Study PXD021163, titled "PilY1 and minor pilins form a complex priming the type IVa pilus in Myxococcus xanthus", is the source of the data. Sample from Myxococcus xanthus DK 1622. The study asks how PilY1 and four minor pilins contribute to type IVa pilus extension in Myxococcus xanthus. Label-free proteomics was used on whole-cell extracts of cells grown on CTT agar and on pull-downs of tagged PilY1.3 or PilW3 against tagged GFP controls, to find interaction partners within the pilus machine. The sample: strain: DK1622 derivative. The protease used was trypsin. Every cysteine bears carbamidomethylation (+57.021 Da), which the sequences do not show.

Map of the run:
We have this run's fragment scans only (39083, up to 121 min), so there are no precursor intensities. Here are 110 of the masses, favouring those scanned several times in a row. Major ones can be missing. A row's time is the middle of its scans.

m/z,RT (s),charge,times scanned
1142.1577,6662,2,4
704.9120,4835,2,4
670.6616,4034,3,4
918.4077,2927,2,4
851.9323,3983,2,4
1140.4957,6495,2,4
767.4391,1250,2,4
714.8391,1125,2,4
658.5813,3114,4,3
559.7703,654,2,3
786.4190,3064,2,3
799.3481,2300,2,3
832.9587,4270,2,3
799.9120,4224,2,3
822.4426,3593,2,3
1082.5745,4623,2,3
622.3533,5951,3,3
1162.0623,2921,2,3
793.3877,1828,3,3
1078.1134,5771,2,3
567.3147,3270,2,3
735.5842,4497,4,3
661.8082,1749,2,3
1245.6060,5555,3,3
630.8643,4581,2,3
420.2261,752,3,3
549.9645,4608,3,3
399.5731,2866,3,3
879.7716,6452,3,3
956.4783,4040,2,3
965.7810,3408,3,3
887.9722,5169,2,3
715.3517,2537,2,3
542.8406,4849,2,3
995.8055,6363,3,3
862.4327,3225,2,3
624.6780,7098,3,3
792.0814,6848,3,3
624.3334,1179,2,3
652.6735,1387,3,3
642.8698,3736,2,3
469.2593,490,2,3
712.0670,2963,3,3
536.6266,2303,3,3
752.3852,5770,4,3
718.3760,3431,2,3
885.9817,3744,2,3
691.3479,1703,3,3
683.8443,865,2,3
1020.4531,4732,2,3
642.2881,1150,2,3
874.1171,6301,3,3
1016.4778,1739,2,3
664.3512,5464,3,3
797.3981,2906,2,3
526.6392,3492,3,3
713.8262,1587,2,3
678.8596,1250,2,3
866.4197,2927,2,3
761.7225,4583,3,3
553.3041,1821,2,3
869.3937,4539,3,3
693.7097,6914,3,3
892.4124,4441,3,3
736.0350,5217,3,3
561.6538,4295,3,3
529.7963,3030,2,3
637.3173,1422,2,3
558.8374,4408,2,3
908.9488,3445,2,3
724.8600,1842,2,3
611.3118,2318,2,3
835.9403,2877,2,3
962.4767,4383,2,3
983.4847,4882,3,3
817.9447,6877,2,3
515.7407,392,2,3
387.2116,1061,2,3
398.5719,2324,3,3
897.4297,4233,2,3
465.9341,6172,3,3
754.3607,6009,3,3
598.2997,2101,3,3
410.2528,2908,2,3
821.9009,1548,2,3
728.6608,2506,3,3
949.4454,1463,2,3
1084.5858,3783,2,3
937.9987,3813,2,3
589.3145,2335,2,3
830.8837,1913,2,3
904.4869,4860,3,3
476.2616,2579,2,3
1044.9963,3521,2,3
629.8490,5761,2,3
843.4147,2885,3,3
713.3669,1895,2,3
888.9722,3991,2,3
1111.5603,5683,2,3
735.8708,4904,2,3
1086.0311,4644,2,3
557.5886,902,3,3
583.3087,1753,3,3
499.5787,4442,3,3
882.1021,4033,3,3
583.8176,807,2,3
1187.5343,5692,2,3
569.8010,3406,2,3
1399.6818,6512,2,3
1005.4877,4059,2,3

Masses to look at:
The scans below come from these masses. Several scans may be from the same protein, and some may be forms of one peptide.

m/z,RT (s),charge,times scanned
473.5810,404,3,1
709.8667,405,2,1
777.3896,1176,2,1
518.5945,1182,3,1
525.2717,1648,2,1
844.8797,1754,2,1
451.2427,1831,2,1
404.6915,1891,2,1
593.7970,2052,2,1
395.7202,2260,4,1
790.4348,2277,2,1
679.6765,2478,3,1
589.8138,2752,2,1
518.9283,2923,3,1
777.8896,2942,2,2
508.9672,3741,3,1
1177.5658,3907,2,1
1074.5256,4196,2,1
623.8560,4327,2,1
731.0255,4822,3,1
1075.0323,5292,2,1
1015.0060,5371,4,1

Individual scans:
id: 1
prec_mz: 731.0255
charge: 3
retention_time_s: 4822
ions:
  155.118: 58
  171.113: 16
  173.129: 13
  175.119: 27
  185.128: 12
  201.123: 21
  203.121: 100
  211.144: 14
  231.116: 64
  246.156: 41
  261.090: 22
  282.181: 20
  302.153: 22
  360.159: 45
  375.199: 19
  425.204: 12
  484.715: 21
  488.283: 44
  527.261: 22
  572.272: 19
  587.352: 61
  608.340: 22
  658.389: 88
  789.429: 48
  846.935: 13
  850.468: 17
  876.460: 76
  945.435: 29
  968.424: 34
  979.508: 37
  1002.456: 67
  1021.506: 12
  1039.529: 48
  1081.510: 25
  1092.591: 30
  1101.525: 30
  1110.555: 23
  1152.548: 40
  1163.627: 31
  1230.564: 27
Identified fragments: {"y1+ +R": 175.119, "y2+ +A": 246.156, "y3+ +E": 375.199, "y4+ +L": 488.283, "y5+ +V": 587.352, "y6+ +A": 658.389, "y7+ +M": 789.429, "y8+ +S": 876.460, "y9+ +Y": 1039.529, "y10+ +A": 1110.555, "b3+ +MGL": 302.153, "b9+": 968.424, "b9++": 484.715, "b10+ +L": 1081.510, "b11+ +A": 1152.548, "y9-H2O+": 1021.506, "int. GL": 171.113, "int. AL": 185.128}
Interpretation: MGLQQHSDALAYSMAVLEAR
Assignment confidence: 99%
Likely co-fragmented peptide: VSIALEELGLQYK, 2+, precursor 731.91. Ions: y5+ 608.340, y7+ 850.468, y8+ 979.508, y9+ 1092.591, y10+ 1163.627

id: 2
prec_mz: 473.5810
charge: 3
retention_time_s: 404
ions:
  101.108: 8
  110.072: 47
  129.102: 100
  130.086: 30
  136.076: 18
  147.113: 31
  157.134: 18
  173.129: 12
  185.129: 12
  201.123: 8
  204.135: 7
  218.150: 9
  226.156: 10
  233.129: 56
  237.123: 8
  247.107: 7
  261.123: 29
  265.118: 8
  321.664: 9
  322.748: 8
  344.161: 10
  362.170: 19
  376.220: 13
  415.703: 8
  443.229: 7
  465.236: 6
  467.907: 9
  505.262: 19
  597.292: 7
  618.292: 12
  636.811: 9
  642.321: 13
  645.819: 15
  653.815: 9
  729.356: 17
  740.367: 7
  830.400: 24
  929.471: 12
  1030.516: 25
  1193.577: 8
Identified fragments: {"y1+ +K": 147.113, "y2+ +A": 218.150, "y4+ +GT": 376.220, "y5+ +E": 505.262, "y6+ +H": 642.321, "y6++": 321.664, "y7+ +S": 729.356, "y8+ +T": 830.400, "y8++": 415.703, "y9+ +V": 929.471, "y9++": 465.236, "y10+ +T": 1030.516, "y11+ +Y": 1193.577, "y11++": 597.292, "y12++ +P": 645.819, "b2+ +KP": 226.156, "b12++": 636.811, "y1-H2O+": 129.102, "y1-NH3+": 130.086, "y2-NH3+": 201.123, "b4-NH3++": 237.123, "a1+": 101.108, "precursor-NH3+++": 467.907, "int. PY-CO": 233.129, "int. YT-H2O": 247.107, "int. PY": 261.123, "int. YT": 265.118, "int. PYT-H2O": 344.161, "int. PYT": 362.170, "imm. H": 110.072, "imm. Y": 136.076}
Interpretation: KPYTVTSHEGTAK
Assignment confidence: 99%

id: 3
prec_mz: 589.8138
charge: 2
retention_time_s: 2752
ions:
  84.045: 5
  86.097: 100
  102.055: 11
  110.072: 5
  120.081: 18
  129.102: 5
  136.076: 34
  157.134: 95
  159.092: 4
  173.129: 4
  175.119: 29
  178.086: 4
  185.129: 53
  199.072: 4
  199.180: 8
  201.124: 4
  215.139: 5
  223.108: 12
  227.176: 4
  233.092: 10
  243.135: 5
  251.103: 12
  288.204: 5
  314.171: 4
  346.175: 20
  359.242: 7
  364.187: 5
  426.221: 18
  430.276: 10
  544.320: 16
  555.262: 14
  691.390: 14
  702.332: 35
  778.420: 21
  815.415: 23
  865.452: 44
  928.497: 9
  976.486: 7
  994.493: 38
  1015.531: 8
Identified fragments: {"y1+ +R": 175.119, "y2+ +I": 288.204, "y3+ +A": 359.242, "y4+ +A": 430.276, "y5+ +N": 544.320, "y6+ +F": 691.390, "y7+ +S": 778.420, "y8+ +S": 865.452, "y9+ +E": 994.493, "b2+ +AL": 185.129, "b3+ +E": 314.171, "y9-H2O+": 976.486, "a2+": 157.134, "int. LE-CO": 215.139, "int. LE": 243.135, "imm. E-H2O": 84.045, "imm. L/I": 86.097, "imm. E": 102.055, "imm. F": 120.081}
Interpretation: ALESSFNAAIR
Assignment confidence: 99%

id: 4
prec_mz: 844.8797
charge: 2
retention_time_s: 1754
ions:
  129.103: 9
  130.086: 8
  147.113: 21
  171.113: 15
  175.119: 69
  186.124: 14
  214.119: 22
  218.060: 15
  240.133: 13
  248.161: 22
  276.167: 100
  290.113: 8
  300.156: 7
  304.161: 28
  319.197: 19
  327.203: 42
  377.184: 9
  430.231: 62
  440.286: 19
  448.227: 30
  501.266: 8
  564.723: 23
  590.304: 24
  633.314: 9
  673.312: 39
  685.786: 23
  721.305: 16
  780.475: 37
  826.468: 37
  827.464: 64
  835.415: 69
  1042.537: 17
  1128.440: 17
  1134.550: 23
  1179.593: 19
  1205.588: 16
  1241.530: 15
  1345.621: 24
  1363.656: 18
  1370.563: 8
Identified fragments: {"y1+ +K": 147.113, "y2+ +T": 248.161, "y3+ +A": 319.197, "y9+": 1042.537, "y10+ +H": 1179.593, "y10++": 590.304, "b2+ +GC": 218.060, "b9+": 1128.440, "b9++": 564.723, "b10+ +I": 1241.530, "b11+ +E": 1370.563, "b11++": 685.786, "b12++ +A": 721.305, "y1-H2O+": 129.103, "y1-NH3+": 130.086, "y4-H2O+": 430.231}
Interpretation: GCYEHCLHAIEATK
Assignment confidence: 99%

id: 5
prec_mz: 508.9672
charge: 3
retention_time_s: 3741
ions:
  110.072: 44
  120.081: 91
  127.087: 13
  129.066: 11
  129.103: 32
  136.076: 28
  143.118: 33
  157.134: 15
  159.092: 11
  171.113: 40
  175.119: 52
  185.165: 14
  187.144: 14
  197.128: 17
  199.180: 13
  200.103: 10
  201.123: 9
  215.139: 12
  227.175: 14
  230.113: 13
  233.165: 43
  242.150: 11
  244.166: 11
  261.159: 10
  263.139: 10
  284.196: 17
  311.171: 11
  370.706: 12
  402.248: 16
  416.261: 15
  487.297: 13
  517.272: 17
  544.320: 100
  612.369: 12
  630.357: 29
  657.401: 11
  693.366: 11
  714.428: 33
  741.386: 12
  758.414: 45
Identified fragments: {"y1+ +R": 175.119, "y4+ +AVA": 416.261, "y5+ +A": 487.297, "y6+ +G": 544.320, "y7+ +I": 657.401, "y8+ +G": 714.428, "b2+ +VA": 171.113, "b3+ +L": 284.196, "b7+": 612.369, "a2+": 143.118, "int. GAA": 200.103, "int. TGA": 230.113, "int. IGA": 242.150}
Interpretation: VALVTGAAQGIGAAVAR
Assignment confidence: 99%

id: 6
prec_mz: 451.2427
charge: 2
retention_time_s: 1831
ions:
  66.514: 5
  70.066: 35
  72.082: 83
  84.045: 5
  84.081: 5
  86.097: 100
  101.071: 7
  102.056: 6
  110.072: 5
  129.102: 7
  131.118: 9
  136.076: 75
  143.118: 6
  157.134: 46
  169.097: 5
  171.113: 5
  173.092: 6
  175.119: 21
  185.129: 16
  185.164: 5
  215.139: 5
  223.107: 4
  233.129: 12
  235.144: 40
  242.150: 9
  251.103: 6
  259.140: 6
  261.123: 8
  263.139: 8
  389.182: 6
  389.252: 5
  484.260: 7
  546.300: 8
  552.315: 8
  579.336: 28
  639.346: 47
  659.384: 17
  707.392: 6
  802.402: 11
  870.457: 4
Identified fragments: {"y1+ +R": 175.119, "y3+ +LT": 389.252, "y4+ +Y": 552.315, "y5+ +S": 639.346, "y6+ +Y": 802.402, "b2+ +VY": 263.139, "y2-NH3+": 259.140, "a2+": 235.144, "int. LT": 215.139, "int. YS-CO": 223.107, "int. YS": 251.103, "imm. V": 72.082, "imm. L/I": 86.097, "imm. Y": 136.076}
Interpretation: VYSYLTR
Assignment confidence: 99%

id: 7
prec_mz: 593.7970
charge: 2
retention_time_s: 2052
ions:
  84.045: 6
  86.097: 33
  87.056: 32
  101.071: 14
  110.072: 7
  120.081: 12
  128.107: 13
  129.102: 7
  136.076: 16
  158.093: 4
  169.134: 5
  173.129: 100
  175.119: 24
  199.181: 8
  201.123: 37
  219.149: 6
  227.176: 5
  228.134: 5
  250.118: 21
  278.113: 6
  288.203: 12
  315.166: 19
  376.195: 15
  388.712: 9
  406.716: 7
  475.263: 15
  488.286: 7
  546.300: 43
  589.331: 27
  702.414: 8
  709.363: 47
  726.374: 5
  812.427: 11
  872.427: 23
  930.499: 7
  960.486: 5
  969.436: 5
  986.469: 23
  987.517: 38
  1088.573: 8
Identified fragments: {"y1+ +R": 175.119, "y3+ +SN": 376.195, "y4+ +V": 475.263, "y5+ +A": 546.300, "y6+ +Y": 709.363, "y7+ +Y": 872.427, "y8+ +N": 986.469, "b2+ +SL": 201.123, "b3+ +N": 315.166, "y1-NH3+": 158.093, "y8-NH3+": 969.436, "a2+": 173.129, "int. LN": 228.134, "int. NY-CO": 250.118, "int. NY": 278.113, "imm. L/I": 86.097, "imm. N": 87.056, "imm. Y": 136.076}
Interpretation: SLNYYAVSNR
Assignment confidence: 99%
Likely co-fragmented peptide: VTGGGNITAEIR, 2+, precursor 594.32. Ions: y2+ 288.203, y4+ 488.286, y5+ 589.331, y6+ 702.414, y9+ 930.499, y10+ 987.517, y11+ 1088.573

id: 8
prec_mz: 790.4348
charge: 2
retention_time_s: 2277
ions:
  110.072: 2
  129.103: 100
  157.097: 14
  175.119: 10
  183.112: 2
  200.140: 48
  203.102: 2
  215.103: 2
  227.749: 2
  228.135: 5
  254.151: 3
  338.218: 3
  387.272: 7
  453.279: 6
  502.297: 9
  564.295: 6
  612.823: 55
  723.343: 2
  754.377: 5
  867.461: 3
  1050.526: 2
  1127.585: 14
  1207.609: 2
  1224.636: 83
Identified fragments: {"y1+ +R": 175.119, "y3+ +VI": 387.272, "y4+ +D": 502.297, "y6+ +HD": 754.377, "y7+ +L": 867.461, "y9+ +PY": 1127.585, "y9++": 564.295, "y10+ +P": 1224.636, "y10++": 612.823, "b2+ +GV": 157.097, "b3+ +A": 228.135, "b5+ +KP": 453.279, "y10-NH3+": 1207.609, "b4-H2O+": 338.218, "a2+": 129.103, "a3+": 200.140, "int. DV": 215.103, "int. PPYLHD": 723.343, "imm. H": 110.072}
Interpretation: GVAKPPYLHDDVIR
Assignment confidence: 99%

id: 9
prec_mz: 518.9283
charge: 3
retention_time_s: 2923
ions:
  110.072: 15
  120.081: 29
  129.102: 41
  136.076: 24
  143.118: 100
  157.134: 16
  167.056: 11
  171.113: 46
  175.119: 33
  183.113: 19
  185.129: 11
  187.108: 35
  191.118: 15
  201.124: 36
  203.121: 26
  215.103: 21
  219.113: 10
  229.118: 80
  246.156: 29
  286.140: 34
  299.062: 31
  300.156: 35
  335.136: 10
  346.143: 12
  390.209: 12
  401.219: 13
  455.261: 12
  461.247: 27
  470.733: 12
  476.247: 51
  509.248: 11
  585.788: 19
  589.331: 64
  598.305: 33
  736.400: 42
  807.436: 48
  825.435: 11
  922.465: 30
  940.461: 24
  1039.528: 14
Identified fragments: {"y1+ +R": 175.119, "y3+ +SQ": 390.209, "y4+ +A": 461.247, "y5+ +H": 598.305, "y7+ +NL": 825.435, "y8+ +D": 940.461, "y8++": 470.733, "y9+ +V": 1039.528, "y10++ +M": 585.788, "b2+ +GL": 171.113, "b3+ +D": 286.140, "a2+": 143.118, "int. DV-CO": 187.108, "int. LD-CO": 201.124, "int. DV": 215.103, "int. LD": 229.118, "int. DVM": 346.143, "imm. H": 110.072}
Interpretation: GLDVMVDNLHASQR
Assignment confidence: 99%

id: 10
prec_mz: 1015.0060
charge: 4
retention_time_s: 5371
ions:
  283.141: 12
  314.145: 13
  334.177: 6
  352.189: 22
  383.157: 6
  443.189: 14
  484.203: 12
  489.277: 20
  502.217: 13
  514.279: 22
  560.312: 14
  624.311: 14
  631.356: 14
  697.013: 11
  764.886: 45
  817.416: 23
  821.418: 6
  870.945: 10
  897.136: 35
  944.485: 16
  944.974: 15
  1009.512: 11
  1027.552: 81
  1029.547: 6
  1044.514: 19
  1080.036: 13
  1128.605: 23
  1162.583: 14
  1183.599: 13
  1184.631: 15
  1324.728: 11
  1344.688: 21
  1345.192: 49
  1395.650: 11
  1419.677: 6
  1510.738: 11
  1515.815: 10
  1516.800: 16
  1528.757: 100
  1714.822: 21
Identified fragments: none made
Interpretation: no confident match

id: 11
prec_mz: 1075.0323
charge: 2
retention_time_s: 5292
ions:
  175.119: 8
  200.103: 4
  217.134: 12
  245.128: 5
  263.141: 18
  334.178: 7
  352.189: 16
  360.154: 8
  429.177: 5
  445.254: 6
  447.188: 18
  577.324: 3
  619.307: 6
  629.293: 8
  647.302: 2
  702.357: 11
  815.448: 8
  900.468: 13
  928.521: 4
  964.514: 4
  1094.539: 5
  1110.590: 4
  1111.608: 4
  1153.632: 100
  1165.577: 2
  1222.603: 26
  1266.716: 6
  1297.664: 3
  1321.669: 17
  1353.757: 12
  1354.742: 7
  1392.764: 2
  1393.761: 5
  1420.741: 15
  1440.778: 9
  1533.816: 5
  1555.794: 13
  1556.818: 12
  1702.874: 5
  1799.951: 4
Identified fragments: none made
Interpretation: unassigned

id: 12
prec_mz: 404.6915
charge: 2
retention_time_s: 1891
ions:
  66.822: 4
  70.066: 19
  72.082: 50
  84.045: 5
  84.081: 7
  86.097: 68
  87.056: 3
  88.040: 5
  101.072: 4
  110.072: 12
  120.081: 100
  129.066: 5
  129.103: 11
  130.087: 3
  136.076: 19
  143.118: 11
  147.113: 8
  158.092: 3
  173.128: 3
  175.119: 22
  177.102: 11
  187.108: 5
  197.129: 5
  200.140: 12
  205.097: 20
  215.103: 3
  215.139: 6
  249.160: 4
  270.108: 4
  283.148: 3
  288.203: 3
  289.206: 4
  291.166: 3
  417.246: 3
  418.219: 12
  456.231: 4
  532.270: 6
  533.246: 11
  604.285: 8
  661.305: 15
Identified fragments: {"y1+ +R": 175.119, "y3+ +GW": 418.219, "y4+ +N[+0.9840]": 533.246, "y5+ +A": 604.285, "y6+ +G": 661.305, "b2+ +FG": 205.097, "y1-NH3+": 158.092, "a2+": 177.102, "imm. F": 120.081}
Interpretation: FGAN[+0.9840]GWR
Assignment confidence: 99%

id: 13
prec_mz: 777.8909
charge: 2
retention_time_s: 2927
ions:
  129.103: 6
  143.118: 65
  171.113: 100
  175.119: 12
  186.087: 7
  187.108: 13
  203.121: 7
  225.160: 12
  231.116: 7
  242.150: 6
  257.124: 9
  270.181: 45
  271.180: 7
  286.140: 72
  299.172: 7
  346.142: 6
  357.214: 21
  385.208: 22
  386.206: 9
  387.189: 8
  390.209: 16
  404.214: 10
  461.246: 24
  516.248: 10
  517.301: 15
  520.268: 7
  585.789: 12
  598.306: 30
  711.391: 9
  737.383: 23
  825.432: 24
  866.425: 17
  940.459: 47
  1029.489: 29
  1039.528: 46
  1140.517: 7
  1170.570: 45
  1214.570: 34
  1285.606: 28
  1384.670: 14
Same neutral mass as scan 9, in a different charge state and at about the same time. The peaks in common include that scan's y1+, y3+, y4+, y5+, y7+, y8+, y9+ and y10++.
Identified fragments: {"y1+ +R": 175.119, "y3+ +SQ": 390.209, "y4+ +A": 461.246, "y5+ +H": 598.306, "y6+ +L": 711.391, "y7+ +N": 825.432, "y8+ +D": 940.459, "y9+ +V": 1039.528, "y9++": 520.268, "y10+ +M": 1170.570, "y10++": 585.789, "y12+ +DV": 1384.670, "b2+ +GL": 171.113, "b3+ +D": 286.140, "b4+ +V": 385.208, "b5+ +M": 516.248, "y7-H2O++": 404.214, "a2+": 143.118, "a4+": 357.214, "int. VM-CO": 203.121, "int. VM": 231.116, "int. DVM": 346.142}
Interpretation: GLDVMVDNLHASQR
Assignment confidence: 99%
Likely co-fragmented peptide: AVVAGQYEGYLQEK, 2+, precursor 777.89. Ions: b3+ 270.181, y4+ 517.301, y6+ 737.383, y7+ 866.425, y8+ 1029.489, y10+ 1214.570, y11+ 1285.606

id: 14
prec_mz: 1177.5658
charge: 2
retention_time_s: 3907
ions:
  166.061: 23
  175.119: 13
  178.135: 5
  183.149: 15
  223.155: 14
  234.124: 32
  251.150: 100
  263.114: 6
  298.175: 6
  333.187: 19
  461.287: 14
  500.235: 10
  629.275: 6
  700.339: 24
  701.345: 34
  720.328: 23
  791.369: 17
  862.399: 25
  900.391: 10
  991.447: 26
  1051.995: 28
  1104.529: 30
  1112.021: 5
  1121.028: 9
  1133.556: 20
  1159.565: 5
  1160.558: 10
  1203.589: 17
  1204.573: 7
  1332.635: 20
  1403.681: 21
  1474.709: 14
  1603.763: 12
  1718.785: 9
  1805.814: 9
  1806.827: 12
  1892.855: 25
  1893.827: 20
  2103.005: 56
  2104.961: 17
Identified fragments: {"y1+ +R": 175.119, "y3+ +AS": 333.187, "y7+": 720.328, "y8+ +A": 791.369, "y9+ +A": 862.399, "y10+ +E": 991.447, "y11+ +L": 1104.529, "y12+ +V": 1203.589, "y13+ +E": 1332.635, "y14+ +A": 1403.681, "y15+ +A": 1474.709, "y16+ +E": 1603.763, "y17+ +D": 1718.785, "y18+ +S": 1805.814, "y19+ +S": 1892.855, "y21+ +PI": 2103.005, "y21++": 1051.995, "b2+ +LH": 251.150, "b4+ +PI": 461.287, "y22-NH3++": 1112.021, "a2+": 223.155, "int. PIS": 298.175, "int. PISSD": 500.235, "int. PISSDE": 629.275, "y18+ M+1": 1806.827}
Interpretation: LHPISSDEAAEVLEAAGNTDASR at M+1
Assignment confidence: 99%

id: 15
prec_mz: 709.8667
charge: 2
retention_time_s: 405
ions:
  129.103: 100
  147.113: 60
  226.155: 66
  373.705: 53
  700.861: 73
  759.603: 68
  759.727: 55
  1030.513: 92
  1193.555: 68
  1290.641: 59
The same neutral mass as scan 2, in a different charge state and at about the same time. Recurring here: scan 2's b2+, y1+ and y10+.
Identified fragments: {"y1+ +K": 147.113, "y10+": 1030.513, "y12+ +PY": 1290.641, "b2+ +KP": 226.155, "y1-H2O+": 129.103, "precursor-H2O++": 700.861}
Interpretation: KPYTVTSHEGTAK
Assignment confidence: 90%

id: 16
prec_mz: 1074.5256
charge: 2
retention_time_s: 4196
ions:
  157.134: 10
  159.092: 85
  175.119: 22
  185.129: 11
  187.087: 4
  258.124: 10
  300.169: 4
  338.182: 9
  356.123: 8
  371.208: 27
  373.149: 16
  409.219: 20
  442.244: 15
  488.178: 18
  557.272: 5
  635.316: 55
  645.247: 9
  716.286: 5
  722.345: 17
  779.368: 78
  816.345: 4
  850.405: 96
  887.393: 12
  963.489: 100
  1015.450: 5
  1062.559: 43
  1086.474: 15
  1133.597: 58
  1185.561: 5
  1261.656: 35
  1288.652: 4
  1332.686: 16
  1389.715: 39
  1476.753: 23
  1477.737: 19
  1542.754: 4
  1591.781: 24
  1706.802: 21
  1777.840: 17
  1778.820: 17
Identified fragments: {"y1+ +R": 175.119, "y2+ +Y": 338.182, "y3+ +A": 409.219, "y5+ +PE": 635.316, "y6+ +S": 722.345, "y7+ +G": 779.368, "y8+ +A": 850.405, "y9+ +I": 963.489, "y10+ +V": 1062.559, "y11+ +A": 1133.597, "y12+ +Q": 1261.656, "y13+ +A": 1332.686, "y14+ +G": 1389.715, "y15+ +S": 1476.753, "y16+ +D": 1591.781, "y17+ +D": 1706.802, "y18+ +A": 1777.840, "b2+ +AL": 185.129, "b3+ +W": 371.208, "b4+ +A": 442.244, "b5+ +D": 557.272, "b8+ +DSG": 816.345, "b9+ +A": 887.393, "b10+ +Q": 1015.450, "b12+ +AV": 1185.561, "a2+": 157.134, "int. WA": 258.124, "int. LW": 300.169, "int. WAD": 373.149, "int. WADD": 488.178, "imm. W": 159.092}
Interpretation: ALWADDSGAQAVIAGSPEAYR
Assignment confidence: 99%

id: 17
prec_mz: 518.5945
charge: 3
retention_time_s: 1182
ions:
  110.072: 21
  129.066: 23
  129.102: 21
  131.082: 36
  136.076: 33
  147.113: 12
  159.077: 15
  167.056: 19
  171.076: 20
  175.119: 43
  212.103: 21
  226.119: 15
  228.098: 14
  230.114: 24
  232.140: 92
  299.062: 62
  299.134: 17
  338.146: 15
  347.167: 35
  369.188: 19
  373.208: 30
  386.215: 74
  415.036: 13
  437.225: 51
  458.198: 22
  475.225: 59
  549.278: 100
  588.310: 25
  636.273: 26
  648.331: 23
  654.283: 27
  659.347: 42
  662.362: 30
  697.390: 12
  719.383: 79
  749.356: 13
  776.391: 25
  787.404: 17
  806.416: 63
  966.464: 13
Identified fragments: {"y1+ +R": 175.119, "y2+ +G": 232.140, "y3+ +D": 347.167, "y4+ +Q": 475.225, "y5+ +I": 588.310, "y6+ +A": 659.347, "y7+ +Q": 787.404, "b3+ +EAH": 338.146, "b6+ +SQT": 654.283, "b9+ +LQA": 966.464, "y4-NH3+": 458.198, "b6-H2O+": 636.273, "b7-H2O+": 749.356, "imm. H": 110.072}
Interpretation: EAHSQTLQAIQDGR
Assignment confidence: 99%
Likely co-fragmented peptide: GATSGIYPNR, 2+, precursor 518.27. Ions: b2+ 129.066, b3+ 230.114, y3+ 386.215, y4+ 549.278, y5+ 662.362, y6+ 719.383, y7+ 806.416

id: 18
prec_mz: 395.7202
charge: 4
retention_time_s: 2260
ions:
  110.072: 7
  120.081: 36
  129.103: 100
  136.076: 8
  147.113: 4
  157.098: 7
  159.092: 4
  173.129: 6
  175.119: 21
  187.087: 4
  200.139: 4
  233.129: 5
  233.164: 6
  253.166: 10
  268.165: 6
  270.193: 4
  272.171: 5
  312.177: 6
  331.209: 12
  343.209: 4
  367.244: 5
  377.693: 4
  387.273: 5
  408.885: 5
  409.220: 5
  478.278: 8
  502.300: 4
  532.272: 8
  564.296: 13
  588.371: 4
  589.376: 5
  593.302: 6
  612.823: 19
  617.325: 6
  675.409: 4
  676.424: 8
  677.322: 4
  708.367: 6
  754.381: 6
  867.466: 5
Same neutral mass as scan 8, in a different charge state and at about the same time. Recurring here: that scan's b2+, y1+, y3+, y4+, y6+, y7+, y9++ and y10++.
Identified fragments: {"y1+ +R": 175.119, "y3+ +VI": 387.273, "y4+ +D": 502.300, "y5+ +D": 617.325, "y6+ +H": 754.381, "y6++": 377.693, "y7+ +L": 867.466, "y9++ +PY": 564.296, "y10++ +P": 612.823, "y10+++": 408.885, "b2+ +GV": 157.098, "y2-H2O+": 270.193, "a2+": 129.103, "a3+": 200.139, "imm. H": 110.072, "imm. Y": 136.076, "y10+++ M+1": 409.220}
Interpretation: GVAKPPYLHDDVIR
Assignment confidence: 99%

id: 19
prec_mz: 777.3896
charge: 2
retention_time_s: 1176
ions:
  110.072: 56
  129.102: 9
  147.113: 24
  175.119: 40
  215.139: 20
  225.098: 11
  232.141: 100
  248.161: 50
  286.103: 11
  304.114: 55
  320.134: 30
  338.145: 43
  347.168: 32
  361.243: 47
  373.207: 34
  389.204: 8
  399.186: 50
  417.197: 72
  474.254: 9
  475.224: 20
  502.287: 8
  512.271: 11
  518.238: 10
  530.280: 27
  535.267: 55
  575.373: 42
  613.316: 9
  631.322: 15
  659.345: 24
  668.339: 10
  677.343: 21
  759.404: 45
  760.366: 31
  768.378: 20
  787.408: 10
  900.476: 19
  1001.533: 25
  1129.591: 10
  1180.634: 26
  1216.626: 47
Same neutral mass as scan 17, at another charge and at about the same time. Shared peaks include scan 17's b3+, y1+, y2+, y3+, y4+, y6+ and y7+.
Identified fragments: {"y1+ +R": 175.119, "y2+ +G": 232.141, "y3+ +D": 347.168, "y4+ +Q": 475.224, "y6+ +AI": 659.345, "y7+ +Q": 787.408, "y8+ +L": 900.476, "y9+ +T": 1001.533, "y10+ +Q": 1129.591, "y11+ +S": 1216.626, "y12++ +H": 677.343, "b3+ +EAH": 338.145, "y12-H2O++": 668.339, "b3-H2O+": 320.134, "precursor-H2O++": 768.378, "int. TL": 215.139, "int. HS": 225.098, "imm. H": 110.072}
Interpretation: EAHSQTLQAIQDGR
Assignment confidence: 99%

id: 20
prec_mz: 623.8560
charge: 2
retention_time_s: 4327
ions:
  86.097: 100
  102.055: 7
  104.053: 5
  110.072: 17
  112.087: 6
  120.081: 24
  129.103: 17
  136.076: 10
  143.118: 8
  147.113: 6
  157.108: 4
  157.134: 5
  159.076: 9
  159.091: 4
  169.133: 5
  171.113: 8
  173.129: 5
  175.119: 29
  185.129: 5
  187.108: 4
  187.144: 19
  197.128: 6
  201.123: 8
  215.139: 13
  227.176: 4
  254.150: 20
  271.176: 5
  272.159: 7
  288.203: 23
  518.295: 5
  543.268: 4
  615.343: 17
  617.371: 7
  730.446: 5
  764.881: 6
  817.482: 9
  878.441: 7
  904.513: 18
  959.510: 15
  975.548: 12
Identified fragments: {"y1+ +R": 175.119, "y2+ +L": 288.203, "y4+ +ET": 518.295, "y6+ +LV": 730.446, "y7+ +S": 817.482, "y8+ +S": 904.513, "y9+ +A": 975.548, "b2+ +GT": 159.076, "b3+ +L": 272.159, "b10+": 959.510, "y1-H2O+": 157.108, "y2-NH3+": 271.176, "b3-H2O+": 254.150, "precursor-NH3++": 615.343, "int. LA-CO": 157.134, "int. SL-CO": 173.129, "int. LA": 185.129, "int. TL-CO": 187.144, "int. TL-H2O": 197.128, "int. SL": 201.123, "int. TL": 215.139, "imm. L/I": 86.097, "imm. E": 102.055, "imm. R-NH3": 112.087}
Interpretation: GTLASSLVETLR
Assignment confidence: 99%

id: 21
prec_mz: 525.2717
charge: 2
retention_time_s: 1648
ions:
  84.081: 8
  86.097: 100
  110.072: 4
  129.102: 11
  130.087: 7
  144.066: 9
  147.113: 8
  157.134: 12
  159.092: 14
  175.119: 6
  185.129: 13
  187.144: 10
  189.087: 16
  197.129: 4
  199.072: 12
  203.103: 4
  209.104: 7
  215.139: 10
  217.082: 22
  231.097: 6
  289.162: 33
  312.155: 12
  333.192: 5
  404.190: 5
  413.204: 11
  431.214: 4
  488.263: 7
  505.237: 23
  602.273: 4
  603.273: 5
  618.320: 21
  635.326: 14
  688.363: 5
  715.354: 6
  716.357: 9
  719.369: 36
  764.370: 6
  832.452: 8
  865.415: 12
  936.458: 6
Identified fragments: {"y1+ +R": 175.119, "y5+": 488.263, "y6+ +F": 635.326, "y7+ +E": 764.370, "y8+ +T": 865.415, "y9+ +A": 936.458, "b2+ +IA": 185.129, "a2+": 157.134, "imm. L/I": 86.097}
Interpretation: IATEFANAGR
Assignment confidence: 98%
Likely co-fragmented peptide: DTLTITDNR, 2+, precursor 524.77. Ions: b2+ 217.082, y2+ 289.162, y3+ 404.190, b4+ 431.214, y4+ 505.237, y5+ 618.320, y6+ 719.369, y7+ 832.452

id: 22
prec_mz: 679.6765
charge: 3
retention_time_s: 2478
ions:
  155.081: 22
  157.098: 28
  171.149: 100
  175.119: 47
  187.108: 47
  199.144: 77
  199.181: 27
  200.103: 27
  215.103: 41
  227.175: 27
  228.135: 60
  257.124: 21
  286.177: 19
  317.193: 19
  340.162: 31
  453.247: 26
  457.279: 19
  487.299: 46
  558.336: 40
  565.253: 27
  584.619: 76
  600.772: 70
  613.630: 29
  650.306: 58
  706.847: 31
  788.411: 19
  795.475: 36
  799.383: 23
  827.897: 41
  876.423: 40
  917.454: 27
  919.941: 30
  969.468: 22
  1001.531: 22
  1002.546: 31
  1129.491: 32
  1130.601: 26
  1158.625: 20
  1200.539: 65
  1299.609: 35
Identified fragments: {"y1+ +R": 175.119, "y3+ +AA": 317.193, "y5+ +GL": 487.299, "y6+ +A": 558.336, "y9+ +CNH": 969.468, "y10+ +C": 1129.491, "y10++": 565.253, "y11+ +A": 1200.539, "y11++": 600.772, "y12+ +V": 1299.609, "y12++": 650.306, "y13++ +L": 706.847, "y15++ +GQ": 799.383, "y16++ +G": 827.897, "y17++ +P": 876.423, "y17+++": 584.619, "y18++ +S": 919.941, "y18+++": 613.630, "b2+ +VV": 199.144, "b3+ +S": 286.177, "a2+": 171.149, "int. PG": 155.081, "int. VS": 187.108, "int. PGGQ": 340.162, "int. PGGQL": 453.247}
Interpretation: VVSPGGQLVACCNHAGLAAR
Assignment confidence: 99%

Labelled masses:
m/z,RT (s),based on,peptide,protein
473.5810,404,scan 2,KPYTVTSHEGTAK,Uncharacterized protein (Q1DD66)
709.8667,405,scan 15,KPYTVTSHEGTAK,Uncharacterized protein (Q1DD66)
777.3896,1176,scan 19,EAHSQTLQAIQDGR,Uncharacterized protein (Q1DD66)
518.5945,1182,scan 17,EAHSQTLQAIQDGR,Uncharacterized protein (Q1DD66)
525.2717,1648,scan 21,IATEFANAGR,Uncharacterized protein (Q1DD66)
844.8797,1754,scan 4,GCYEHCLHAIEATK,Uncharacterized protein (Q1DD66)
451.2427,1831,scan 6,VYSYLTR,Uncharacterized protein (Q1DD66)
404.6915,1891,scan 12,FGAN[+0.9840]GWR,Uncharacterized protein (Q1DD66)
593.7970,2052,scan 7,SLNYYAVSNR,Uncharacterized protein (Q1DD66)
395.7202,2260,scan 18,GVAKPPYLHDDVIR,Uncharacterized protein (Q1DD66)
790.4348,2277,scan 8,GVAKPPYLHDDVIR,Uncharacterized protein (Q1DD66)
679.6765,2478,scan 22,VVSPGGQLVACCNHAGLAAR,S-adenosylmethionine-dependent methyltransferase domain-containing protein (Q1D252)
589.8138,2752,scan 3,ALESSFNAAIR,Uncharacterized protein (Q1DD66)
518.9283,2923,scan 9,GLDVMVDNLHASQR,Uncharacterized protein (Q1DD66)
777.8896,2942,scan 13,GLDVMVDNLHASQR,Uncharacterized protein (Q1DD66)
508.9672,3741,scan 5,VALVTGAAQGIGAAVAR,"2,3-dihydro-2,3-dihydroxybenzoate dehydrogenase (Q1D689)"
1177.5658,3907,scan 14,LHPISSDEAAEVLEAAGNTDASR at M+1,Uncharacterized protein (Q1DD66)
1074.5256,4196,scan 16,ALWADDSGAQAVIAGSPEAYR,"2,3-dihydro-2,3-dihydroxybenzoate dehydrogenase (Q1D689)"
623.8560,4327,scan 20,GTLASSLVETLR,S-adenosylmethionine-dependent methyltransferase domain-containing protein (Q1D252)
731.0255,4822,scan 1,MGLQQHSDALAYSMAVLEAR,Uncharacterized protein (Q1DD66)
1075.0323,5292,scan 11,no label,-
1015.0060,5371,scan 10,no label,-

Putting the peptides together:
- Scans 1, 2, 3, 4, 6, 7, 8, 9, 12, 13, 14, 15, 17, 18, 19 and 21: 12 peptides of Uncharacterized protein (MXAN_1147, Q1DD66). These scans cover residues 55-84, 132-155, 163-201, 277-290, 299-311, 416-422, 474-480 and 494-516 of its 525 residues.
- Scans 5 and 16: 2 peptides of 2,3-dihydro-2,3-dihydroxybenzoate dehydrogenase (MXAN_3647, Q1D689). These scans cover residues 7-23 and 193-213 of its 257 residues.
- Scans 20 and 22: 2 peptides of S-adenosylmethionine-dependent methyltransferase domain-containing protein (MXAN_5117, Q1D252). These scans cover residues 2-13 and 261-280 of its 328 residues.